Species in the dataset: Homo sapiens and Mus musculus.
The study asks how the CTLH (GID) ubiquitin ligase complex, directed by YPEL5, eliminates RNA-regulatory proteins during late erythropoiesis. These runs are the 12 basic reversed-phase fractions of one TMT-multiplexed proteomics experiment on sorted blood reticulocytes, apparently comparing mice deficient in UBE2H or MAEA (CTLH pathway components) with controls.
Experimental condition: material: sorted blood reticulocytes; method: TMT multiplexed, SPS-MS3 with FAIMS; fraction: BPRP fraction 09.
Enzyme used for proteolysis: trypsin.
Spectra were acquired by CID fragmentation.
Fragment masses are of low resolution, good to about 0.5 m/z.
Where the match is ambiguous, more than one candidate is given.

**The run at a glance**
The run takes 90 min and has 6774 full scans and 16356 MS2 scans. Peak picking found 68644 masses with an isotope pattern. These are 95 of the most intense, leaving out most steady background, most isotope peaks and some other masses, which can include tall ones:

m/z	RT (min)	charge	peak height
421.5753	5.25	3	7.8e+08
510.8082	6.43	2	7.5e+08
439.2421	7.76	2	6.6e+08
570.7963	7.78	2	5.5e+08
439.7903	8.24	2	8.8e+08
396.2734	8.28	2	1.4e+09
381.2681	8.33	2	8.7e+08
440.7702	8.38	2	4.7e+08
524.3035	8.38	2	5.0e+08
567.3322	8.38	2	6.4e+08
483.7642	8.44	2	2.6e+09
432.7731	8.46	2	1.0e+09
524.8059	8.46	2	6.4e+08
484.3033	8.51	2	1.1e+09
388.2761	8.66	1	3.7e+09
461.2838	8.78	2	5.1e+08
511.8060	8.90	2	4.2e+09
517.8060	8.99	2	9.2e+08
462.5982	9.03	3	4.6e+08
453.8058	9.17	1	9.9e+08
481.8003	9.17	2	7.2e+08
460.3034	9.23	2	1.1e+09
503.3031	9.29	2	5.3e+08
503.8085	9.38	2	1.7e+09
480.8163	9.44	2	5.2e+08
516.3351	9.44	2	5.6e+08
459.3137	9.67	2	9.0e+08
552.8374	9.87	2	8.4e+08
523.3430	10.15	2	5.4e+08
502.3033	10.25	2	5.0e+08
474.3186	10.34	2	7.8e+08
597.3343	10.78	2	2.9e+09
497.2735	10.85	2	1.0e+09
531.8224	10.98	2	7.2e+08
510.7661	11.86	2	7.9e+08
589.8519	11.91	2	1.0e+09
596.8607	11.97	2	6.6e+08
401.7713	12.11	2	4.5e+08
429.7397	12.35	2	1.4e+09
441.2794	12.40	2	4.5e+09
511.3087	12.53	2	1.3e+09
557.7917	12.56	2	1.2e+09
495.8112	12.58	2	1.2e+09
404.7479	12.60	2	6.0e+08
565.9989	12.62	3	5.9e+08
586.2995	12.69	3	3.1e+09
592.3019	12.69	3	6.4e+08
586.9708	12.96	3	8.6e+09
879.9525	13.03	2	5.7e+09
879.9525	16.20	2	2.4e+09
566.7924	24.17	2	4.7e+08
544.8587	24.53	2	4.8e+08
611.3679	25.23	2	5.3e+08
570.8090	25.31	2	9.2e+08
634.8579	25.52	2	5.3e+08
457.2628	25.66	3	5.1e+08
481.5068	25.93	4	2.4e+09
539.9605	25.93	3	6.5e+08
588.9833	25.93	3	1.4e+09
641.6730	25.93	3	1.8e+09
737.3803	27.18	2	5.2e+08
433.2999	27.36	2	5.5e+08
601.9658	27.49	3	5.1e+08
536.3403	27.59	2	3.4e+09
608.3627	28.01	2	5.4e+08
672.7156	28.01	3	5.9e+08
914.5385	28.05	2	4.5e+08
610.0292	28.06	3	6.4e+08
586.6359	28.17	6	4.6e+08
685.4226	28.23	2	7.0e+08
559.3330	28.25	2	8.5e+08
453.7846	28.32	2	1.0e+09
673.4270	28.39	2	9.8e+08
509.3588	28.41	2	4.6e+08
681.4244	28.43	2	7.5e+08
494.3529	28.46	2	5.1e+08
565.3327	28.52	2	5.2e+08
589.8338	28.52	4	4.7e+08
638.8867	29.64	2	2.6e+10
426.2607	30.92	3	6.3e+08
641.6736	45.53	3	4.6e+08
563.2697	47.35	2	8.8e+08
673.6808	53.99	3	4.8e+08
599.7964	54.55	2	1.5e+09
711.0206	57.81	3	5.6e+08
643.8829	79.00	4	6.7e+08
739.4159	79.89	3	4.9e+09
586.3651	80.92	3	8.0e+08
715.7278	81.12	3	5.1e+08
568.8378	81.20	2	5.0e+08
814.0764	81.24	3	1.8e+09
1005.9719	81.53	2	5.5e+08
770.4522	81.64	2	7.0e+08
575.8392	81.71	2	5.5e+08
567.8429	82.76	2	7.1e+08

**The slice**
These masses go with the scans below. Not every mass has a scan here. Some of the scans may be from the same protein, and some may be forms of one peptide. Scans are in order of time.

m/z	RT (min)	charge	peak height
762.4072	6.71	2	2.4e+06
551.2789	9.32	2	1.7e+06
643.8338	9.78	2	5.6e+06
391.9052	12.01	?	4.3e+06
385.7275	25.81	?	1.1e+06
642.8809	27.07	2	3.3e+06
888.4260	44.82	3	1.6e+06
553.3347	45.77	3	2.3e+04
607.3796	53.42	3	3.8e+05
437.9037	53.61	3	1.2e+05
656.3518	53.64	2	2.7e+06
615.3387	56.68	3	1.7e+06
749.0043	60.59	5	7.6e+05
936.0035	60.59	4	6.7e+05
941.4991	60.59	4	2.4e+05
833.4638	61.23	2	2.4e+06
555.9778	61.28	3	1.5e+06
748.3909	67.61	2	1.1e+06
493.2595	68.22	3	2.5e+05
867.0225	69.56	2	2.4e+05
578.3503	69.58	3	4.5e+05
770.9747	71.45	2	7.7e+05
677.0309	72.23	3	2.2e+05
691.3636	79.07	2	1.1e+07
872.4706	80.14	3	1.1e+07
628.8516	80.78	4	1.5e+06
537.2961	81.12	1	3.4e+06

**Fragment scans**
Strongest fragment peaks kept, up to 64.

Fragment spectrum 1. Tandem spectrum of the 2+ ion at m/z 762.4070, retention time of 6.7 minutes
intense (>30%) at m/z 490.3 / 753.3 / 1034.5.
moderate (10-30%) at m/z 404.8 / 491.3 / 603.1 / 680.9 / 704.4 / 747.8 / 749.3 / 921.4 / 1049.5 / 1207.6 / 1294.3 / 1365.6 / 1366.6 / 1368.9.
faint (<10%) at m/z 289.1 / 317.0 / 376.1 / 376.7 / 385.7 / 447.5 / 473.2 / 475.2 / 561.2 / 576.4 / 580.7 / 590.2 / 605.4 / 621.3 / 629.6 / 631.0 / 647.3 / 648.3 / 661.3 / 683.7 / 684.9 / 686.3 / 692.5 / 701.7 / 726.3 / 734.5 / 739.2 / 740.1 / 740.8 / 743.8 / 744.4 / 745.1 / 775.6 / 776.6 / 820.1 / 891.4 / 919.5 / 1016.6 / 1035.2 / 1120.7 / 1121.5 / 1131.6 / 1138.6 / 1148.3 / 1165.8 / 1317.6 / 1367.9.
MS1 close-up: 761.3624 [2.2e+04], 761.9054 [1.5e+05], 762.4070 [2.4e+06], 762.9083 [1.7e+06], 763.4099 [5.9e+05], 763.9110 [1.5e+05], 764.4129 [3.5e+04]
Putative peptide: (tmt)-SSAQTAGSDNK(tmt), near certain
Peak annotations:
mz,ion
490.3,y2
605.4,y3
749.3,y5
921.4,y7
1049.5,y8
1207.6,y10
475.2,b3
704.4,b5
919.5,b8
1034.5,b9
473.2,y2-NH3
686.3,b5-H2O
1016.6,b9-H2O
1131.6,b10-NH3
753.3,parent-H2O++
491.3,y2 13C

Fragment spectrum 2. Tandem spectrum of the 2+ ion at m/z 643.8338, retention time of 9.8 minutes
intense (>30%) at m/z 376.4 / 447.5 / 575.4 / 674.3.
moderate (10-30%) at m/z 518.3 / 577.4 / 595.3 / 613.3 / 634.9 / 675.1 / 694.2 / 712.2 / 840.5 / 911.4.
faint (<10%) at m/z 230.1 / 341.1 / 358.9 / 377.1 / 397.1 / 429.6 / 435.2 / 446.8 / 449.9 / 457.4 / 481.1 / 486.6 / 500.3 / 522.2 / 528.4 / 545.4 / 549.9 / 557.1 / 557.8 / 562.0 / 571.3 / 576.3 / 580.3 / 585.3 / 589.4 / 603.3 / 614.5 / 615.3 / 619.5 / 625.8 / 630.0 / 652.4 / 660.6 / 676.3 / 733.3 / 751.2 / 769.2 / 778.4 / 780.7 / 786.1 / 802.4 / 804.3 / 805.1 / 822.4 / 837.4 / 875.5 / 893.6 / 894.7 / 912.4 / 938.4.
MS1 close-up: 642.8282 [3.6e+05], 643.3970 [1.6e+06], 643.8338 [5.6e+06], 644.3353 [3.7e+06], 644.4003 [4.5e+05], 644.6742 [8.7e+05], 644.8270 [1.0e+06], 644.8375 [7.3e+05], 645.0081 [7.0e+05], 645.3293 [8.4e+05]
Putative peptide: STC(cam)TYVGAAK(tmt), near certain
Peak annotations:
mz,ion
376.4,y1
447.5,y2
518.3,y3
575.4,y4
674.3,y5
837.4,y6
549.9,y8++
613.3,b5
712.2,b6
769.2,b7
840.5,b8
911.4,b9
500.3,y3-H2O
595.3,b5-H2O
694.2,b6-H2O
822.4,b8-H2O
634.9,parent-H2O++
576.3,y4 13C
614.5,b5 13C
912.4,b9 13C

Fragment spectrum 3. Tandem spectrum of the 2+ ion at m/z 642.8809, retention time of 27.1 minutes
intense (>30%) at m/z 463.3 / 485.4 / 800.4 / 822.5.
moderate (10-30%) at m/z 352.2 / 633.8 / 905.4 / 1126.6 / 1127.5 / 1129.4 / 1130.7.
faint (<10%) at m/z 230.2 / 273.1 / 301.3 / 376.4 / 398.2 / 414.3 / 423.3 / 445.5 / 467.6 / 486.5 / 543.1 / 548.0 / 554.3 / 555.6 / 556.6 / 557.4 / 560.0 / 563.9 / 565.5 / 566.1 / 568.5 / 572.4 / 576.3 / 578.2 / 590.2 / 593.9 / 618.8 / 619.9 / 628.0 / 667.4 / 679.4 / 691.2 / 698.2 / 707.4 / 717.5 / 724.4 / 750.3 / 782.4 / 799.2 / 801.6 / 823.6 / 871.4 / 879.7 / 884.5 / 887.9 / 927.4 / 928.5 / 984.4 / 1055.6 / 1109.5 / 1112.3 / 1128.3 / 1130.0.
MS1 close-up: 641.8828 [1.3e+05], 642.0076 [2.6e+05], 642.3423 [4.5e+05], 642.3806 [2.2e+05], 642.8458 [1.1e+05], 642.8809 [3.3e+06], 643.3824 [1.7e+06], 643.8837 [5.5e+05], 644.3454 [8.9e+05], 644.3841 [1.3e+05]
Putative peptide: no confident match

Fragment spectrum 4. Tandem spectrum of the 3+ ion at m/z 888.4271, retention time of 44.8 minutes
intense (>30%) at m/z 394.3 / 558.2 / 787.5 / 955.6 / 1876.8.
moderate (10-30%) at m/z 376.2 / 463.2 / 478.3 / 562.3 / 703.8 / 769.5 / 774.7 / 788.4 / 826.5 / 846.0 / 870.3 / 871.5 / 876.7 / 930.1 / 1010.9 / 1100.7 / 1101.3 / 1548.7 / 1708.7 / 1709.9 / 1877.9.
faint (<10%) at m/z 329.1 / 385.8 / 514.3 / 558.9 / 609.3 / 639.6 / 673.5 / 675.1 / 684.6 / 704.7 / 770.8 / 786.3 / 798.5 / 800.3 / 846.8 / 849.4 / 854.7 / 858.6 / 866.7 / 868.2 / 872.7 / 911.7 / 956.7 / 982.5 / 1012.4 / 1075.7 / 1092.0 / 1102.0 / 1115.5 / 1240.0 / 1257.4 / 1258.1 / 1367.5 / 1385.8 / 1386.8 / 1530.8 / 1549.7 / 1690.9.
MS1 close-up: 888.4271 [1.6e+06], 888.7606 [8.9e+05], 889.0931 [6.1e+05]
Putative peptide: LLDGDEGPNTGGMGAYC(cam)PAPQVSK(tmt), near certain
Peak annotations:
mz,ion
376.2,y1
463.2,y2
562.3,y3
787.5,y5
394.3,y5++
858.6,y6
955.6,y7
478.3,y7++
1115.5,y8
558.2,y8++
703.8,y11++
826.5,y14++
876.7,y15++
982.5,y17++
1010.9,y18++
1075.7,y19++
514.3,b5
1012.4,b10
1385.8,b15
1548.7,b16
774.7,b16++
1708.7,b17
854.7,b17++
1876.8,b19
1101.3,b22++
673.5,y4-NH3
868.2,y15-H2O++
684.6,b15-H2O++
846.0,b17-H2O++
930.1,b19-H2O++
1092.0,b22-H2O++
769.5,y12++ or y5-H2O
788.4,y5 13C
956.7,y7 13C
1386.8,b15 13C
1549.7,b16 13C
1709.9,b17 13C
1877.9,b19 13C

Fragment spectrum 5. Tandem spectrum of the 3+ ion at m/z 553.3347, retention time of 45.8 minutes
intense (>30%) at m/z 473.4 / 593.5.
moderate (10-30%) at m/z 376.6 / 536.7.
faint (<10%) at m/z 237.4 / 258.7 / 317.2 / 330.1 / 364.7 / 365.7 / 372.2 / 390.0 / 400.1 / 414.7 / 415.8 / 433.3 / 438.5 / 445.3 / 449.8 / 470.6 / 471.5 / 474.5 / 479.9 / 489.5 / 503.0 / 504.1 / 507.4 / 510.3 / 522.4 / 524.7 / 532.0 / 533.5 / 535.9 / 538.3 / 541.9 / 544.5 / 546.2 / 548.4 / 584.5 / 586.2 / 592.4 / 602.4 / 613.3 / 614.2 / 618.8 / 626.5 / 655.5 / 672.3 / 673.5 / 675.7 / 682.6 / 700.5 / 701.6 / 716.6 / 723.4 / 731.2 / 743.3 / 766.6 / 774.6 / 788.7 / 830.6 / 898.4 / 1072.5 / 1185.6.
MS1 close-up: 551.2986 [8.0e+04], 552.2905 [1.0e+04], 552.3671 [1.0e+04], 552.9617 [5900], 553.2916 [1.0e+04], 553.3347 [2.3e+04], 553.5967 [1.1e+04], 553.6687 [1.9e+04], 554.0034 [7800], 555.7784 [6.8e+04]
Putative peptide: (tmt)-SAILESQNLPK(tmt), near certain
Peak annotations:
mz,ion
376.6,y1
473.4,y2
700.5,y4
414.7,y5++
317.2,b1
743.3,b5
1072.5,b8
536.7,b8++
1185.6,b9
593.5,b9++
474.5,y2 13C

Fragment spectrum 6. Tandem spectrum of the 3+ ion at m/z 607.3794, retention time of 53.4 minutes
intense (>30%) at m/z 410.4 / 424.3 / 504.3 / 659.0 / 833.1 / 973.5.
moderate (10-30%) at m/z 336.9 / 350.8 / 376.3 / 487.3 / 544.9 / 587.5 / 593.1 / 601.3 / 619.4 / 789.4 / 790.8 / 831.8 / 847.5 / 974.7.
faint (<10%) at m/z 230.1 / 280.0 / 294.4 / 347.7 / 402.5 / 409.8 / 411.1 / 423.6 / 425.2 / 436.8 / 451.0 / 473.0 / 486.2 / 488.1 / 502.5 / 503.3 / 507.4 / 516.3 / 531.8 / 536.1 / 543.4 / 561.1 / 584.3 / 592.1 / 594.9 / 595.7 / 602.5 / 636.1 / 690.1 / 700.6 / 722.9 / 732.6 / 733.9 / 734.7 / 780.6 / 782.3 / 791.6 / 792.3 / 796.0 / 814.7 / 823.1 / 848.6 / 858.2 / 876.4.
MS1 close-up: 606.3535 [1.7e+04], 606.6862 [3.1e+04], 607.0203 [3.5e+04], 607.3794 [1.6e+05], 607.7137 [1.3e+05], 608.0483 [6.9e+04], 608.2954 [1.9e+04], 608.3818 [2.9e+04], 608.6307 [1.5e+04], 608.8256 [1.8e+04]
Putative peptide: (tmt)-K(tmt)LFPSGLDQK(tmt), near certain
Peak annotations:
mz,ion
376.3,y1
504.3,y2
619.4,y3
732.6,y4
789.4,y5
876.4,y6
973.5,y7
561.1,y8++
587.5,b1
294.4,b1++
700.6,b2
350.8,b2++
847.5,b3
424.3,b3++
516.3,b5++
544.9,b6++
659.0,b8++
487.3,y7++ or y2-NH3
848.6,b3 13C
974.7,y7 13C

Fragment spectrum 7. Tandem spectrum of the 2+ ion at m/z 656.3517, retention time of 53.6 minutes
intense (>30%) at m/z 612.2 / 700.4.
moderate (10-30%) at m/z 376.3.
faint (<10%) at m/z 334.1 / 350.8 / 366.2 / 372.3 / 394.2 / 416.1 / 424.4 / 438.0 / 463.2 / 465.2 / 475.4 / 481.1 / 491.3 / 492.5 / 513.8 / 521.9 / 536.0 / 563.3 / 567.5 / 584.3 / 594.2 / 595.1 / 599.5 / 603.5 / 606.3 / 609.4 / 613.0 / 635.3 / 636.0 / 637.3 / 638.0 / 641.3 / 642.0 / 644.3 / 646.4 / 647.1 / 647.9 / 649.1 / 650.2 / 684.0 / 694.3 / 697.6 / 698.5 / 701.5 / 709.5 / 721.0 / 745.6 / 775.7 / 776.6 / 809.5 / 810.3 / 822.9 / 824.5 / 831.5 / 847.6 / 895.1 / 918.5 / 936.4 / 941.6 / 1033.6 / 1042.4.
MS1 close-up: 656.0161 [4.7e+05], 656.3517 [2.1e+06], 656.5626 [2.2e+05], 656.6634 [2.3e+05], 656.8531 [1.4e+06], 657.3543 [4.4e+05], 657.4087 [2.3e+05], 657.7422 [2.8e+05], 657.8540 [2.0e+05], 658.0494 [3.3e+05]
Putative peptide: FMDAFPQVK(tmt), near certain
Peak annotations:
mz,ion
376.3,y1
475.4,y2
700.4,y4
350.8,y4++
847.6,y5
918.5,y6
394.2,b3
465.2,b4
612.2,b5
936.4,b8
594.2,b5-H2O
366.2,a3
584.3,a5
595.1,b5-H2O 13C
613.0,b5 13C
701.5,y4 13C

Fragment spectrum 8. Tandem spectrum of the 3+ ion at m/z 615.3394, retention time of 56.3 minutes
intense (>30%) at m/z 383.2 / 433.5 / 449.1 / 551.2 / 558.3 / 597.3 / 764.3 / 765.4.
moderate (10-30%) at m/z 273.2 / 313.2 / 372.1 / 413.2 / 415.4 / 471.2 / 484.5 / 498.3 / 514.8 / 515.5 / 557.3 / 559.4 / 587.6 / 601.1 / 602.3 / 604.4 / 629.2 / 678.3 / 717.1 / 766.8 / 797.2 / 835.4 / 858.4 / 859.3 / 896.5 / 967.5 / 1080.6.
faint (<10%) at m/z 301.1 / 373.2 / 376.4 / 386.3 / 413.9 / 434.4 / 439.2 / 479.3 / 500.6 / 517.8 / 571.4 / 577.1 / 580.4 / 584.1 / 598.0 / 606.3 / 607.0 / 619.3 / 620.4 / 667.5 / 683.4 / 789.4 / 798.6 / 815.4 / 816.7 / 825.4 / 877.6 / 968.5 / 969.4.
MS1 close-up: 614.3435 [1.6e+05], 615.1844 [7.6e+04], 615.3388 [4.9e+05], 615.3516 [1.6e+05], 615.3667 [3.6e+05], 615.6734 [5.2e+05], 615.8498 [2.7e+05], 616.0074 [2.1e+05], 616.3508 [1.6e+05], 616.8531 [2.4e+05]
Putative peptide: (tmt)-EYVGFAALPNQLHR, near certain
Peak annotations:
mz,ion
667.5,y5
764.3,y6
383.2,y6++
439.2,y7++
584.1,y10++
678.3,b4
825.4,b5
896.5,b6
967.5,b7
484.5,b7++
1080.6,b8
766.8,b12++
835.4,b13++
580.4,b9-H2O++
765.4,y6 13C
968.5,b7 13C

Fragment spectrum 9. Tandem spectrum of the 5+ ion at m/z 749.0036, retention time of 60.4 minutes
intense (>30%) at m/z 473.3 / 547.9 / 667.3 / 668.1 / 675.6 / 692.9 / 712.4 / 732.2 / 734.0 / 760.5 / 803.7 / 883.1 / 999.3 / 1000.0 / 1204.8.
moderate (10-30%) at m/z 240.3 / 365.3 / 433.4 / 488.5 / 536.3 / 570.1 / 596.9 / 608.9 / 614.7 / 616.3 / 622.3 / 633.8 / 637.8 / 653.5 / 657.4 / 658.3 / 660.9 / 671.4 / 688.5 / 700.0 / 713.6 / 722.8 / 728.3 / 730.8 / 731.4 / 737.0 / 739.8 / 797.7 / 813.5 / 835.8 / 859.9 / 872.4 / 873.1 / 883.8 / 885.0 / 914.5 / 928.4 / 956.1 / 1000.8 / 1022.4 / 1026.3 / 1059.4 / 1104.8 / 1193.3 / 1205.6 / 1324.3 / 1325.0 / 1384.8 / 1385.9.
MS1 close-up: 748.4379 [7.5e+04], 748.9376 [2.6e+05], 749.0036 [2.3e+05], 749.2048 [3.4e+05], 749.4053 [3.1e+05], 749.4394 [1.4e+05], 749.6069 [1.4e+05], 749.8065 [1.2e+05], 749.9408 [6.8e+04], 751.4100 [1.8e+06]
Putative peptide: (tmt)-LPEDDEPPARPPAPAGASPLAEPAAPPSTPAAPK(tmt), very likely
Peak annotations:
mz,ion
473.3,y2
712.4,y5
813.5,y6
547.9,y9++
667.3,y12++
732.2,y13++
928.4,b6
675.6,b10++
956.1,b17++
1000.0,b18++
1104.8,b20++
1204.8,b22++
1324.3,b25++

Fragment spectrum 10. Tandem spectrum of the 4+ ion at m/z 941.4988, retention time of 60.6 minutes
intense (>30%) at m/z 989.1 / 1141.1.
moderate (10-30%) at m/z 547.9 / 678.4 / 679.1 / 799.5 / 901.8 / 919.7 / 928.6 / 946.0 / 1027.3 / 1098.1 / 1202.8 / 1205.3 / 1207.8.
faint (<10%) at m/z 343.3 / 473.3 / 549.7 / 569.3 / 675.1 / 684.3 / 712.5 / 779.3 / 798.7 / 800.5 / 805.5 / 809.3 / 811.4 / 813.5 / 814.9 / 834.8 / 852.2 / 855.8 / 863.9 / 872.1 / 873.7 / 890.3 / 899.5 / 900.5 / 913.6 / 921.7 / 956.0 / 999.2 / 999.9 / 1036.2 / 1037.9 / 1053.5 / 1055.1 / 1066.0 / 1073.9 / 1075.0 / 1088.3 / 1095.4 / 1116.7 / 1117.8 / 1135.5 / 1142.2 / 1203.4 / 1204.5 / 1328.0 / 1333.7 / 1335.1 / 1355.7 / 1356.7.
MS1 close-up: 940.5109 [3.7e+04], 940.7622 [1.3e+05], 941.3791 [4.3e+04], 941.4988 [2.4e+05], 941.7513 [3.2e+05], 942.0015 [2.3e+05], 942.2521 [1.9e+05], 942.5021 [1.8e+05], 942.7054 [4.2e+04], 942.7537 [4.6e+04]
Putative peptide: unassigned

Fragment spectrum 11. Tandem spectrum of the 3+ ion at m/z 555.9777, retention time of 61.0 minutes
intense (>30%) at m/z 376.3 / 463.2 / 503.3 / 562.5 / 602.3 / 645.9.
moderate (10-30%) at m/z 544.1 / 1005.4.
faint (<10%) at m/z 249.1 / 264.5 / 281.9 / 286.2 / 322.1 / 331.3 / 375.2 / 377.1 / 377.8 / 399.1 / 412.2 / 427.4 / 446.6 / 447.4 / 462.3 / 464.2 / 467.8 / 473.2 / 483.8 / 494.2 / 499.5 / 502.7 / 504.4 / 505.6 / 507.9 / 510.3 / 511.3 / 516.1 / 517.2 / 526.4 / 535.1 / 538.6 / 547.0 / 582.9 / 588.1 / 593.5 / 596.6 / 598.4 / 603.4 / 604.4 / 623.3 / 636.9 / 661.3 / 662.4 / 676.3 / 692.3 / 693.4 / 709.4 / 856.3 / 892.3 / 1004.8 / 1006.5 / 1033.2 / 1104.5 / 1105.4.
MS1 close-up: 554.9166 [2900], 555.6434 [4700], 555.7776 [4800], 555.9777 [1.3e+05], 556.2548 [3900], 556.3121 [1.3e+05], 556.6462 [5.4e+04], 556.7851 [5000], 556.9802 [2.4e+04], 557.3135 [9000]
Putative peptide: TFNC(cam)GIGAALVVSK(tmt), near certain
Peak annotations:
mz,ion
376.3,y1
463.2,y2
562.5,y3
281.9,y3++
661.3,y4
331.3,y4++
544.1,y9++
709.4,y12++
693.4,b6
892.3,b9
446.6,b9++
1005.4,b10
503.3,b10++
1104.5,b11
602.3,b12++
645.9,b13++
636.9,b13-H2O++
464.2,y2 13C
662.4,y4 13C
1006.5,b10 13C
1105.4,b11 13C

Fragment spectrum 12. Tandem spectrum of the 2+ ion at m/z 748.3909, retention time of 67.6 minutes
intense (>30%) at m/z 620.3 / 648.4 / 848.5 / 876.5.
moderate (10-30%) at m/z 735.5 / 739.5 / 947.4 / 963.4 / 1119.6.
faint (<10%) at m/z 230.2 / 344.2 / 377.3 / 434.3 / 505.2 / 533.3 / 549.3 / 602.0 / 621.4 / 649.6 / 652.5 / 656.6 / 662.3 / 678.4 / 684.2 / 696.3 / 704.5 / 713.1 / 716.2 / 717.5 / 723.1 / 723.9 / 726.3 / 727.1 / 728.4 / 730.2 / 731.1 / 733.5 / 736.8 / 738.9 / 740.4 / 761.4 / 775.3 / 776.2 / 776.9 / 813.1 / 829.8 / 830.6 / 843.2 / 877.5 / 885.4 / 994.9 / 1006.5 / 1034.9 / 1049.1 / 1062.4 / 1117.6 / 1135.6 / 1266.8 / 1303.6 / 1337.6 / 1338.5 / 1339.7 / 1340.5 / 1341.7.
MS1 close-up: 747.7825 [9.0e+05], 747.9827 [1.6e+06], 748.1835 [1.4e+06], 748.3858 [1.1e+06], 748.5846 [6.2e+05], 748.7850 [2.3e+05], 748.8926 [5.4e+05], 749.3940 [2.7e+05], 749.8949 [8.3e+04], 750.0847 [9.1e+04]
Putative peptide: (tmt)-FGVDLDASTWR, near certain
Peak annotations:
mz,ion
549.3,y4
620.3,y5
735.5,y6
848.5,y7
963.4,y8
1119.6,y10
377.3,b1
434.3,b2
533.3,b3
648.4,b4
761.4,b5
876.5,b6
1135.6,b9
344.2,y2-NH3
1117.6,b9-H2O
733.5,a5
1006.5,a8
739.5,parent-H2O++
621.4,y5 13C
649.6,b4 13C
877.5,b6 13C

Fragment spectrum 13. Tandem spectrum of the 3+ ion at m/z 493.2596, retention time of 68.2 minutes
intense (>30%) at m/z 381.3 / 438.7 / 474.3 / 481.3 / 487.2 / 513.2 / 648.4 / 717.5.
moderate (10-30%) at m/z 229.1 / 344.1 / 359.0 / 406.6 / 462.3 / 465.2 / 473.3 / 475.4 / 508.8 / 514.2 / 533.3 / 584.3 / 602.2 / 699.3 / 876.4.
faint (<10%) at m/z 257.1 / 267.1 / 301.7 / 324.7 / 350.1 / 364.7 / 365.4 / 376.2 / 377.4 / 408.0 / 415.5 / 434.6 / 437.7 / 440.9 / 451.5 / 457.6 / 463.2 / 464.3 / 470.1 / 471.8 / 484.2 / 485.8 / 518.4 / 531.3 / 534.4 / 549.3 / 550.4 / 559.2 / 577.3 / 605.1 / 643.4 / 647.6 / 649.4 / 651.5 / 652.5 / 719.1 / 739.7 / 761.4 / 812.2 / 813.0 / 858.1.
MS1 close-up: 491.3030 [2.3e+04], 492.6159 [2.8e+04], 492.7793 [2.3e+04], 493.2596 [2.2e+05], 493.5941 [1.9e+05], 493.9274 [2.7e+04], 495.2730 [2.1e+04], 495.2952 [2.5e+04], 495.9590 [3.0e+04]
Against scan 12, this peptide measures about 18.01 Da lighter. Recurring here: that scan's b3, b4, b5 and b6. Moved by the same mass: that scan's y4 to 531.3, y5 to 602.2, y6 to 717.5.
Putative peptide: (tmt)-FGVDLDAS(-h2o)TWR, very likely
Peak annotations:
mz,ion
462.3,y3
531.3,y4
602.2,y5
301.7,y5++
717.5,y6
359.0,y6++
415.5,y7++
473.3,y8++
533.3,b3
648.4,b4
761.4,b5
381.3,b5++
876.4,b6
438.7,b6++
474.3,b7++
508.8,b8++
344.1,y2-NH3
584.3,y5-H2O
699.3,y6-H2O
350.1,y6-H2O++
550.4,b9-H2O++
487.2,parent-H2O+++
463.2,y3 13C
534.4,b3 13C
649.4,b4 13C

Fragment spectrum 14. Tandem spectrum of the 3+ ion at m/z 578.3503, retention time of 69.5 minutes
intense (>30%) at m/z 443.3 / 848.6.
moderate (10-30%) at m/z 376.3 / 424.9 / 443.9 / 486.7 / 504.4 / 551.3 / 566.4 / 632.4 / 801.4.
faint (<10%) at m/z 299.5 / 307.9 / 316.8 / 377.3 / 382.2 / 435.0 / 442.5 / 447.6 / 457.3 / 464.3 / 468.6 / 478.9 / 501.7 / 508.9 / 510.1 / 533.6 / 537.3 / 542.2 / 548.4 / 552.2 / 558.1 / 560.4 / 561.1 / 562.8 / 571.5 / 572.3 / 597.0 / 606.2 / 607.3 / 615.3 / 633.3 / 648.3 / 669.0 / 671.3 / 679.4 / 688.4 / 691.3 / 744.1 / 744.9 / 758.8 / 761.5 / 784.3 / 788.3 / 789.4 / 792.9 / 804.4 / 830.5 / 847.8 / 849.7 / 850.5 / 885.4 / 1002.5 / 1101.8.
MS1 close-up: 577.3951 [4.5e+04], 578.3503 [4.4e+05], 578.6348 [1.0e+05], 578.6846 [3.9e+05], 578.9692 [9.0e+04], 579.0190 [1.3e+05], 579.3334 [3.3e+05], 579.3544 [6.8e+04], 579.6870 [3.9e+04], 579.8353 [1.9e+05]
Putative peptide: (tmt)-FALSLSPGVQQK(tmt), near certain
Peak annotations:
mz,ion
376.3,y1
504.4,y2
632.4,y3
443.3,y6++
486.7,y7++
761.5,b5
848.6,b6
424.9,b6++
1101.8,b9
551.3,b9++
830.5,b6-H2O
633.3,y3 13C
849.7,b6 13C

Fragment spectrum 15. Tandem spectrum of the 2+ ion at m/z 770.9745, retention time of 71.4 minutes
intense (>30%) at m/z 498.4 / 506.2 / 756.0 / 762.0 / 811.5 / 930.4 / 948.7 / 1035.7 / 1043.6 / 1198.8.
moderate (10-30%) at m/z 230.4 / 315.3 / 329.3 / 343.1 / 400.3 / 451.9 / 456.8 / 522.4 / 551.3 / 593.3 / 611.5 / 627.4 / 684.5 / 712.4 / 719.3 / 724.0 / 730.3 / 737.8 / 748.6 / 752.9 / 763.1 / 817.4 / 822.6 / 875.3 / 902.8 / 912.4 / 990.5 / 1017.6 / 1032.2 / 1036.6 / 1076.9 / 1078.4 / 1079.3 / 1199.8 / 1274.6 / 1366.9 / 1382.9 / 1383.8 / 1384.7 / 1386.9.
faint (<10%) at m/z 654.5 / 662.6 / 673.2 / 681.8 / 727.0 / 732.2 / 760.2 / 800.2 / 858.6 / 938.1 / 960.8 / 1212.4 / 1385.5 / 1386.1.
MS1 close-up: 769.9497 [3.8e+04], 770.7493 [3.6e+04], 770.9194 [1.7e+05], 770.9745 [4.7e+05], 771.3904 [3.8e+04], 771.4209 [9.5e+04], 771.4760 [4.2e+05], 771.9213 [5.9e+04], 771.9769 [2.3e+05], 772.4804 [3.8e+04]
Putative peptide: (tmt)-IYSHSLLPIIR, near certain
Peak annotations:
mz,ion
498.4,y4
611.5,y5
811.5,y7
948.7,y8
1035.7,y9
1198.8,y10
343.1,b1
506.2,b2
593.3,b3
730.3,b4
817.4,b5
930.4,b6
1043.6,b7
1366.9,b10
1017.6,y9-H2O
712.4,b4-H2O
912.4,b6-H2O
315.3,a1
762.0,parent-H2O++
1036.6,y9 13C
1199.8,y10 13C

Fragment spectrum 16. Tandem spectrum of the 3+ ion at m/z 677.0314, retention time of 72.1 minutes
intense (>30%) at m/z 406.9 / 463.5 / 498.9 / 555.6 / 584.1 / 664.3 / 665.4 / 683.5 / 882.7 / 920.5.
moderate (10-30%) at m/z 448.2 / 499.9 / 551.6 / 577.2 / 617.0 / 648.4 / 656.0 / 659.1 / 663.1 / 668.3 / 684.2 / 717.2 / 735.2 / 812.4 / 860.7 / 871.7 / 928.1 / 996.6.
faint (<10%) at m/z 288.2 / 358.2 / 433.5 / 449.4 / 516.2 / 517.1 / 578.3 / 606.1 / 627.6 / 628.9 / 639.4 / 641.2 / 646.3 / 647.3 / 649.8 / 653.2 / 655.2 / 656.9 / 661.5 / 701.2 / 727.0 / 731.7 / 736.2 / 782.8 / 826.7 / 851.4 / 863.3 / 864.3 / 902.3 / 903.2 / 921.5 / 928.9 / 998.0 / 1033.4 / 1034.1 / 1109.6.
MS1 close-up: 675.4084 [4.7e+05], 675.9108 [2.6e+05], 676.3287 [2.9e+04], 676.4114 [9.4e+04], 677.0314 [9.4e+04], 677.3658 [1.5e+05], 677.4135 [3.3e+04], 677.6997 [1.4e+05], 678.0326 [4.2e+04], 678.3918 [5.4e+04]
Putative peptide: (tmt)-QPPLM(ox)LALGQASEC(cam)LR, near certain
Peak annotations:
mz,ion
288.2,y2
448.2,y3
577.2,y4
664.3,y5
735.2,y6
863.3,y7
920.5,y8
1033.4,y9
358.2,b1
812.4,b5
406.9,b5++
463.5,b6++
996.6,b7
498.9,b7++
1109.6,b8
555.6,b8++
584.1,b9++
683.5,b11++
727.0,b12++
871.7,b14++
928.1,b15++
646.3,y5-H2O
449.4,y3 13C
578.3,y4 13C
736.2,y6 13C
921.5,y8 13C

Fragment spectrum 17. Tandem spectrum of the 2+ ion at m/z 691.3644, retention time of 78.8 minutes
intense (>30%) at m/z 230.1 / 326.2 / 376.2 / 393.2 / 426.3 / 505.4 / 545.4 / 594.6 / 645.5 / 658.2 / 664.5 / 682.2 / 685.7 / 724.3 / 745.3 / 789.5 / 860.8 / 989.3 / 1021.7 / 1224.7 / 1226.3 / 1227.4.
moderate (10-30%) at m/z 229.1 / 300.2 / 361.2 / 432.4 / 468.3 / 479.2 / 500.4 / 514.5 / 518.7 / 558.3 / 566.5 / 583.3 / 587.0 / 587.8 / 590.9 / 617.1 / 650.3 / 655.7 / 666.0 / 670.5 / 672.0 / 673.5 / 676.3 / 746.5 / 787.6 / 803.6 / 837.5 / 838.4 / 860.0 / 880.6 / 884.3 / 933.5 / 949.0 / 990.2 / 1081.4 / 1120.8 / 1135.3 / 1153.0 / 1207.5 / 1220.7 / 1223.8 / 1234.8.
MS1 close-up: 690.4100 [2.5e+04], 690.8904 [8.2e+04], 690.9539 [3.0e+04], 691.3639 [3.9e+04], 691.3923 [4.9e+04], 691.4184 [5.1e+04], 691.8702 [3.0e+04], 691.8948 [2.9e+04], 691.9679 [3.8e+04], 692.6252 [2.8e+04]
Putative peptide: (tmt)-MALLMAEMSR, near certain
Peak annotations:
mz,ion
393.2,y3
724.3,y6
837.5,y7
1021.7,y9
361.2,b1
432.4,b2
545.4,b3
658.2,b4
789.5,b5
860.8,b6
1207.5,b9
933.5,y8-NH3
682.2,parent-H2O++

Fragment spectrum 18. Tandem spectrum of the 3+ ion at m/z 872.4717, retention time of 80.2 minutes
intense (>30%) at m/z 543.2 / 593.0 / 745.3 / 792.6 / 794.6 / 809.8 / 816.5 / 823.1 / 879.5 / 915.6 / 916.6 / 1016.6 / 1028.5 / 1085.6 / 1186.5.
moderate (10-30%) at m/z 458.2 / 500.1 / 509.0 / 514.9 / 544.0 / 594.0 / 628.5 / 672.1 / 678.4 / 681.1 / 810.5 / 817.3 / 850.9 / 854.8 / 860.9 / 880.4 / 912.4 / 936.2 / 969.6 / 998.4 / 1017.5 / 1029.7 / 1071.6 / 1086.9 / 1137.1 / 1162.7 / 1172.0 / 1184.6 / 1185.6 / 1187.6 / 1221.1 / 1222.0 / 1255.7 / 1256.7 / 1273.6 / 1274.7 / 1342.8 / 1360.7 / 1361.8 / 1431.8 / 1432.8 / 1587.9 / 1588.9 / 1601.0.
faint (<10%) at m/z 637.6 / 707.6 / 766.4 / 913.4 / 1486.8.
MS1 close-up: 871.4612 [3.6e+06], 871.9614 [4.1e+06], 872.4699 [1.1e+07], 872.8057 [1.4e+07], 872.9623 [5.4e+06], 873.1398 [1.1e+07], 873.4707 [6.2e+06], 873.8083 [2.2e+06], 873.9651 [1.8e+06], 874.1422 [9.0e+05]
Putative peptide: (tmt)-ITEGDAVIGVASSGLHSNGFSLVR, near certain
Peak annotations:
mz,ion
678.4,y6
792.6,y7
879.5,y8
1016.6,y9
509.0,y9++
1186.5,y11
1273.6,y12
637.6,y12++
1360.7,y13
681.1,y13++
1431.8,y14
1587.9,y16
794.6,y16++
850.9,y17++
936.2,y19++
1086.9,y22++
1137.1,y23++
745.3,b5
816.5,b6
915.6,b7
1028.5,b8
1085.6,b9
1184.6,b10
593.0,b10++
1255.7,b11
1342.8,b12
1486.8,b14
912.4,b17++
969.6,b18++
998.4,b19++
1071.6,b20++
1172.0,b22++
1221.1,b23++
1162.7,b22-H2O++
628.5,y12-H2O++ or b11++
672.1,b12++ or y13-H2O++
817.3,b6 13C
880.4,y8 13C
916.6,b7 13C
1017.5,y9 13C
1029.7,b8 13C
1185.6,b10 13C
1187.6,y11 13C
1256.7,b11 13C
1274.7,y12 13C
1361.8,y13 13C
1432.8,y14 13C
1588.9,y16 13C

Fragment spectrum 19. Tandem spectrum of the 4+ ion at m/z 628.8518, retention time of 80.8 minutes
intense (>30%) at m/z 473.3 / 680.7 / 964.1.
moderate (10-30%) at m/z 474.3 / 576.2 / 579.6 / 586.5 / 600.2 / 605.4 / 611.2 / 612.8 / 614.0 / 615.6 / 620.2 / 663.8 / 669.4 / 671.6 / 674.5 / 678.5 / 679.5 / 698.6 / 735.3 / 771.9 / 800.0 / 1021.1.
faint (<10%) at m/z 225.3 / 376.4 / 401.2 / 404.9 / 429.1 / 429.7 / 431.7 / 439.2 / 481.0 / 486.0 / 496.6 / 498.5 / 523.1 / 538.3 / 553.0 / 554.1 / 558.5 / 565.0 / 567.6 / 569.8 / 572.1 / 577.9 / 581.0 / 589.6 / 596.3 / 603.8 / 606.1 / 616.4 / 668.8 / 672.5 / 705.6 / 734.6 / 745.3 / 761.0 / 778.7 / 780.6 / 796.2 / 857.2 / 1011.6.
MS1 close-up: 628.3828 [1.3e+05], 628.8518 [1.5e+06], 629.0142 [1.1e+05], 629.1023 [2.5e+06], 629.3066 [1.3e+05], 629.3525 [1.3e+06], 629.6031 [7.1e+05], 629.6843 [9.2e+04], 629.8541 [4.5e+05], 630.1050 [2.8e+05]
Compared with scan 5, this peptide measures about 854.40 Da heavier. Recurring here: scan 5's y1 and y2. Shifted by that mass, divided by the ion's charge: scan 5's b8++ to 964.1 (b16++ here).
Putative peptide: (tmt)-EPVC(cam)AALNSAILESQNLPK(tmt), very likely
Peak annotations:
mz,ion
376.4,y1
473.3,y2
579.6,y8++
671.6,y10++
771.9,y12++
678.5,b11++
735.3,b12++
964.1,b16++
612.8,b10-H2O++
669.4,b11-H2O++
1011.6,b17-H2O++
586.5,y3 or b9++
474.3,y2 13C

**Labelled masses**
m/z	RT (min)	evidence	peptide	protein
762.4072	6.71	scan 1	(tmt)-SSAQTAGSDNK(tmt)	Tk1
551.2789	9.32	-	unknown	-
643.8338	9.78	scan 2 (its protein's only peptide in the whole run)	STC(cam)TYVGAAK(tmt)	Gmpr (or a close relative) (rests on one peptide)
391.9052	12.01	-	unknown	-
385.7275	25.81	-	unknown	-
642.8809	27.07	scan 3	unknown	-
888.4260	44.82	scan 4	LLDGDEGPNTGGMGAYC(cam)PAPQVSK(tmt)	Gart
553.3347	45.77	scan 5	(tmt)-SAILESQNLPK(tmt)	Ranbp10
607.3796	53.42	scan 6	(tmt)-K(tmt)LFPSGLDQK(tmt)	Calr
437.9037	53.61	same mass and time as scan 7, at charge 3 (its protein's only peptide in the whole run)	FMDAFPQVK(tmt)	Apol8 (rests on one peptide)
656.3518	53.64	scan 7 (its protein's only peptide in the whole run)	FMDAFPQVK(tmt)	Apol8 (rests on one peptide)
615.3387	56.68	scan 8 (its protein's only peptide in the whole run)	(tmt)-EYVGFAALPNQLHR	Septin1 (rests on one peptide)
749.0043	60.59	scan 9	(tmt)-LPEDDEPPARPPAPAGASPLAEPAAPPSTPAAPK(tmt)	Rtn4
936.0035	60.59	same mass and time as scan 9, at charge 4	(tmt)-LPEDDEPPARPPAPAGASPLAEPAAPPSTPAAPK(tmt)	Rtn4
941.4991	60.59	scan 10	unknown	-
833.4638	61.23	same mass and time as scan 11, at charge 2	TFNC(cam)GIGAALVVSK(tmt)	Gart
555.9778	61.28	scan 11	TFNC(cam)GIGAALVVSK(tmt)	Gart
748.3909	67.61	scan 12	(tmt)-FGVDLDASTWR	Gart
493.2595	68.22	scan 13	(tmt)-FGVDLDAS(-h2o)TWR	Gart
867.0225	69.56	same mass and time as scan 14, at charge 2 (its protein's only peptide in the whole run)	(tmt)-FALSLSPGVQQK(tmt)	Myd88 (rests on one peptide)
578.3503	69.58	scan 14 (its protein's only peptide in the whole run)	(tmt)-FALSLSPGVQQK(tmt)	Myd88 (rests on one peptide)
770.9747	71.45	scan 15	(tmt)-IYSHSLLPIIR	Gart
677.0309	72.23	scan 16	(tmt)-QPPLM(ox)LALGQASEC(cam)LR	Ranbp10
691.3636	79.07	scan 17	(tmt)-MALLMAEMSR	Vcl
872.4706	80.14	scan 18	(tmt)-ITEGDAVIGVASSGLHSNGFSLVR	Gart
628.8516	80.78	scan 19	(tmt)-EPVC(cam)AALNSAILESQNLPK(tmt)	Ranbp10
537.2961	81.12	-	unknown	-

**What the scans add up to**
- Scans 4, 11, 12, 13, 15 and 18: 5 peptides of Trifunctional purine biosynthetic protein adenosine-3 (Gart, Q64737). These scans cover residues 221-244, 605-628, 661-671, 698-708 and 730-743 of its 1010 residues.
- Scans 5, 16 and 19: 3 peptides of Ran-binding protein 10 (Ranbp10, Q6VN19). These scans cover residues 566-600 of its 620 residues.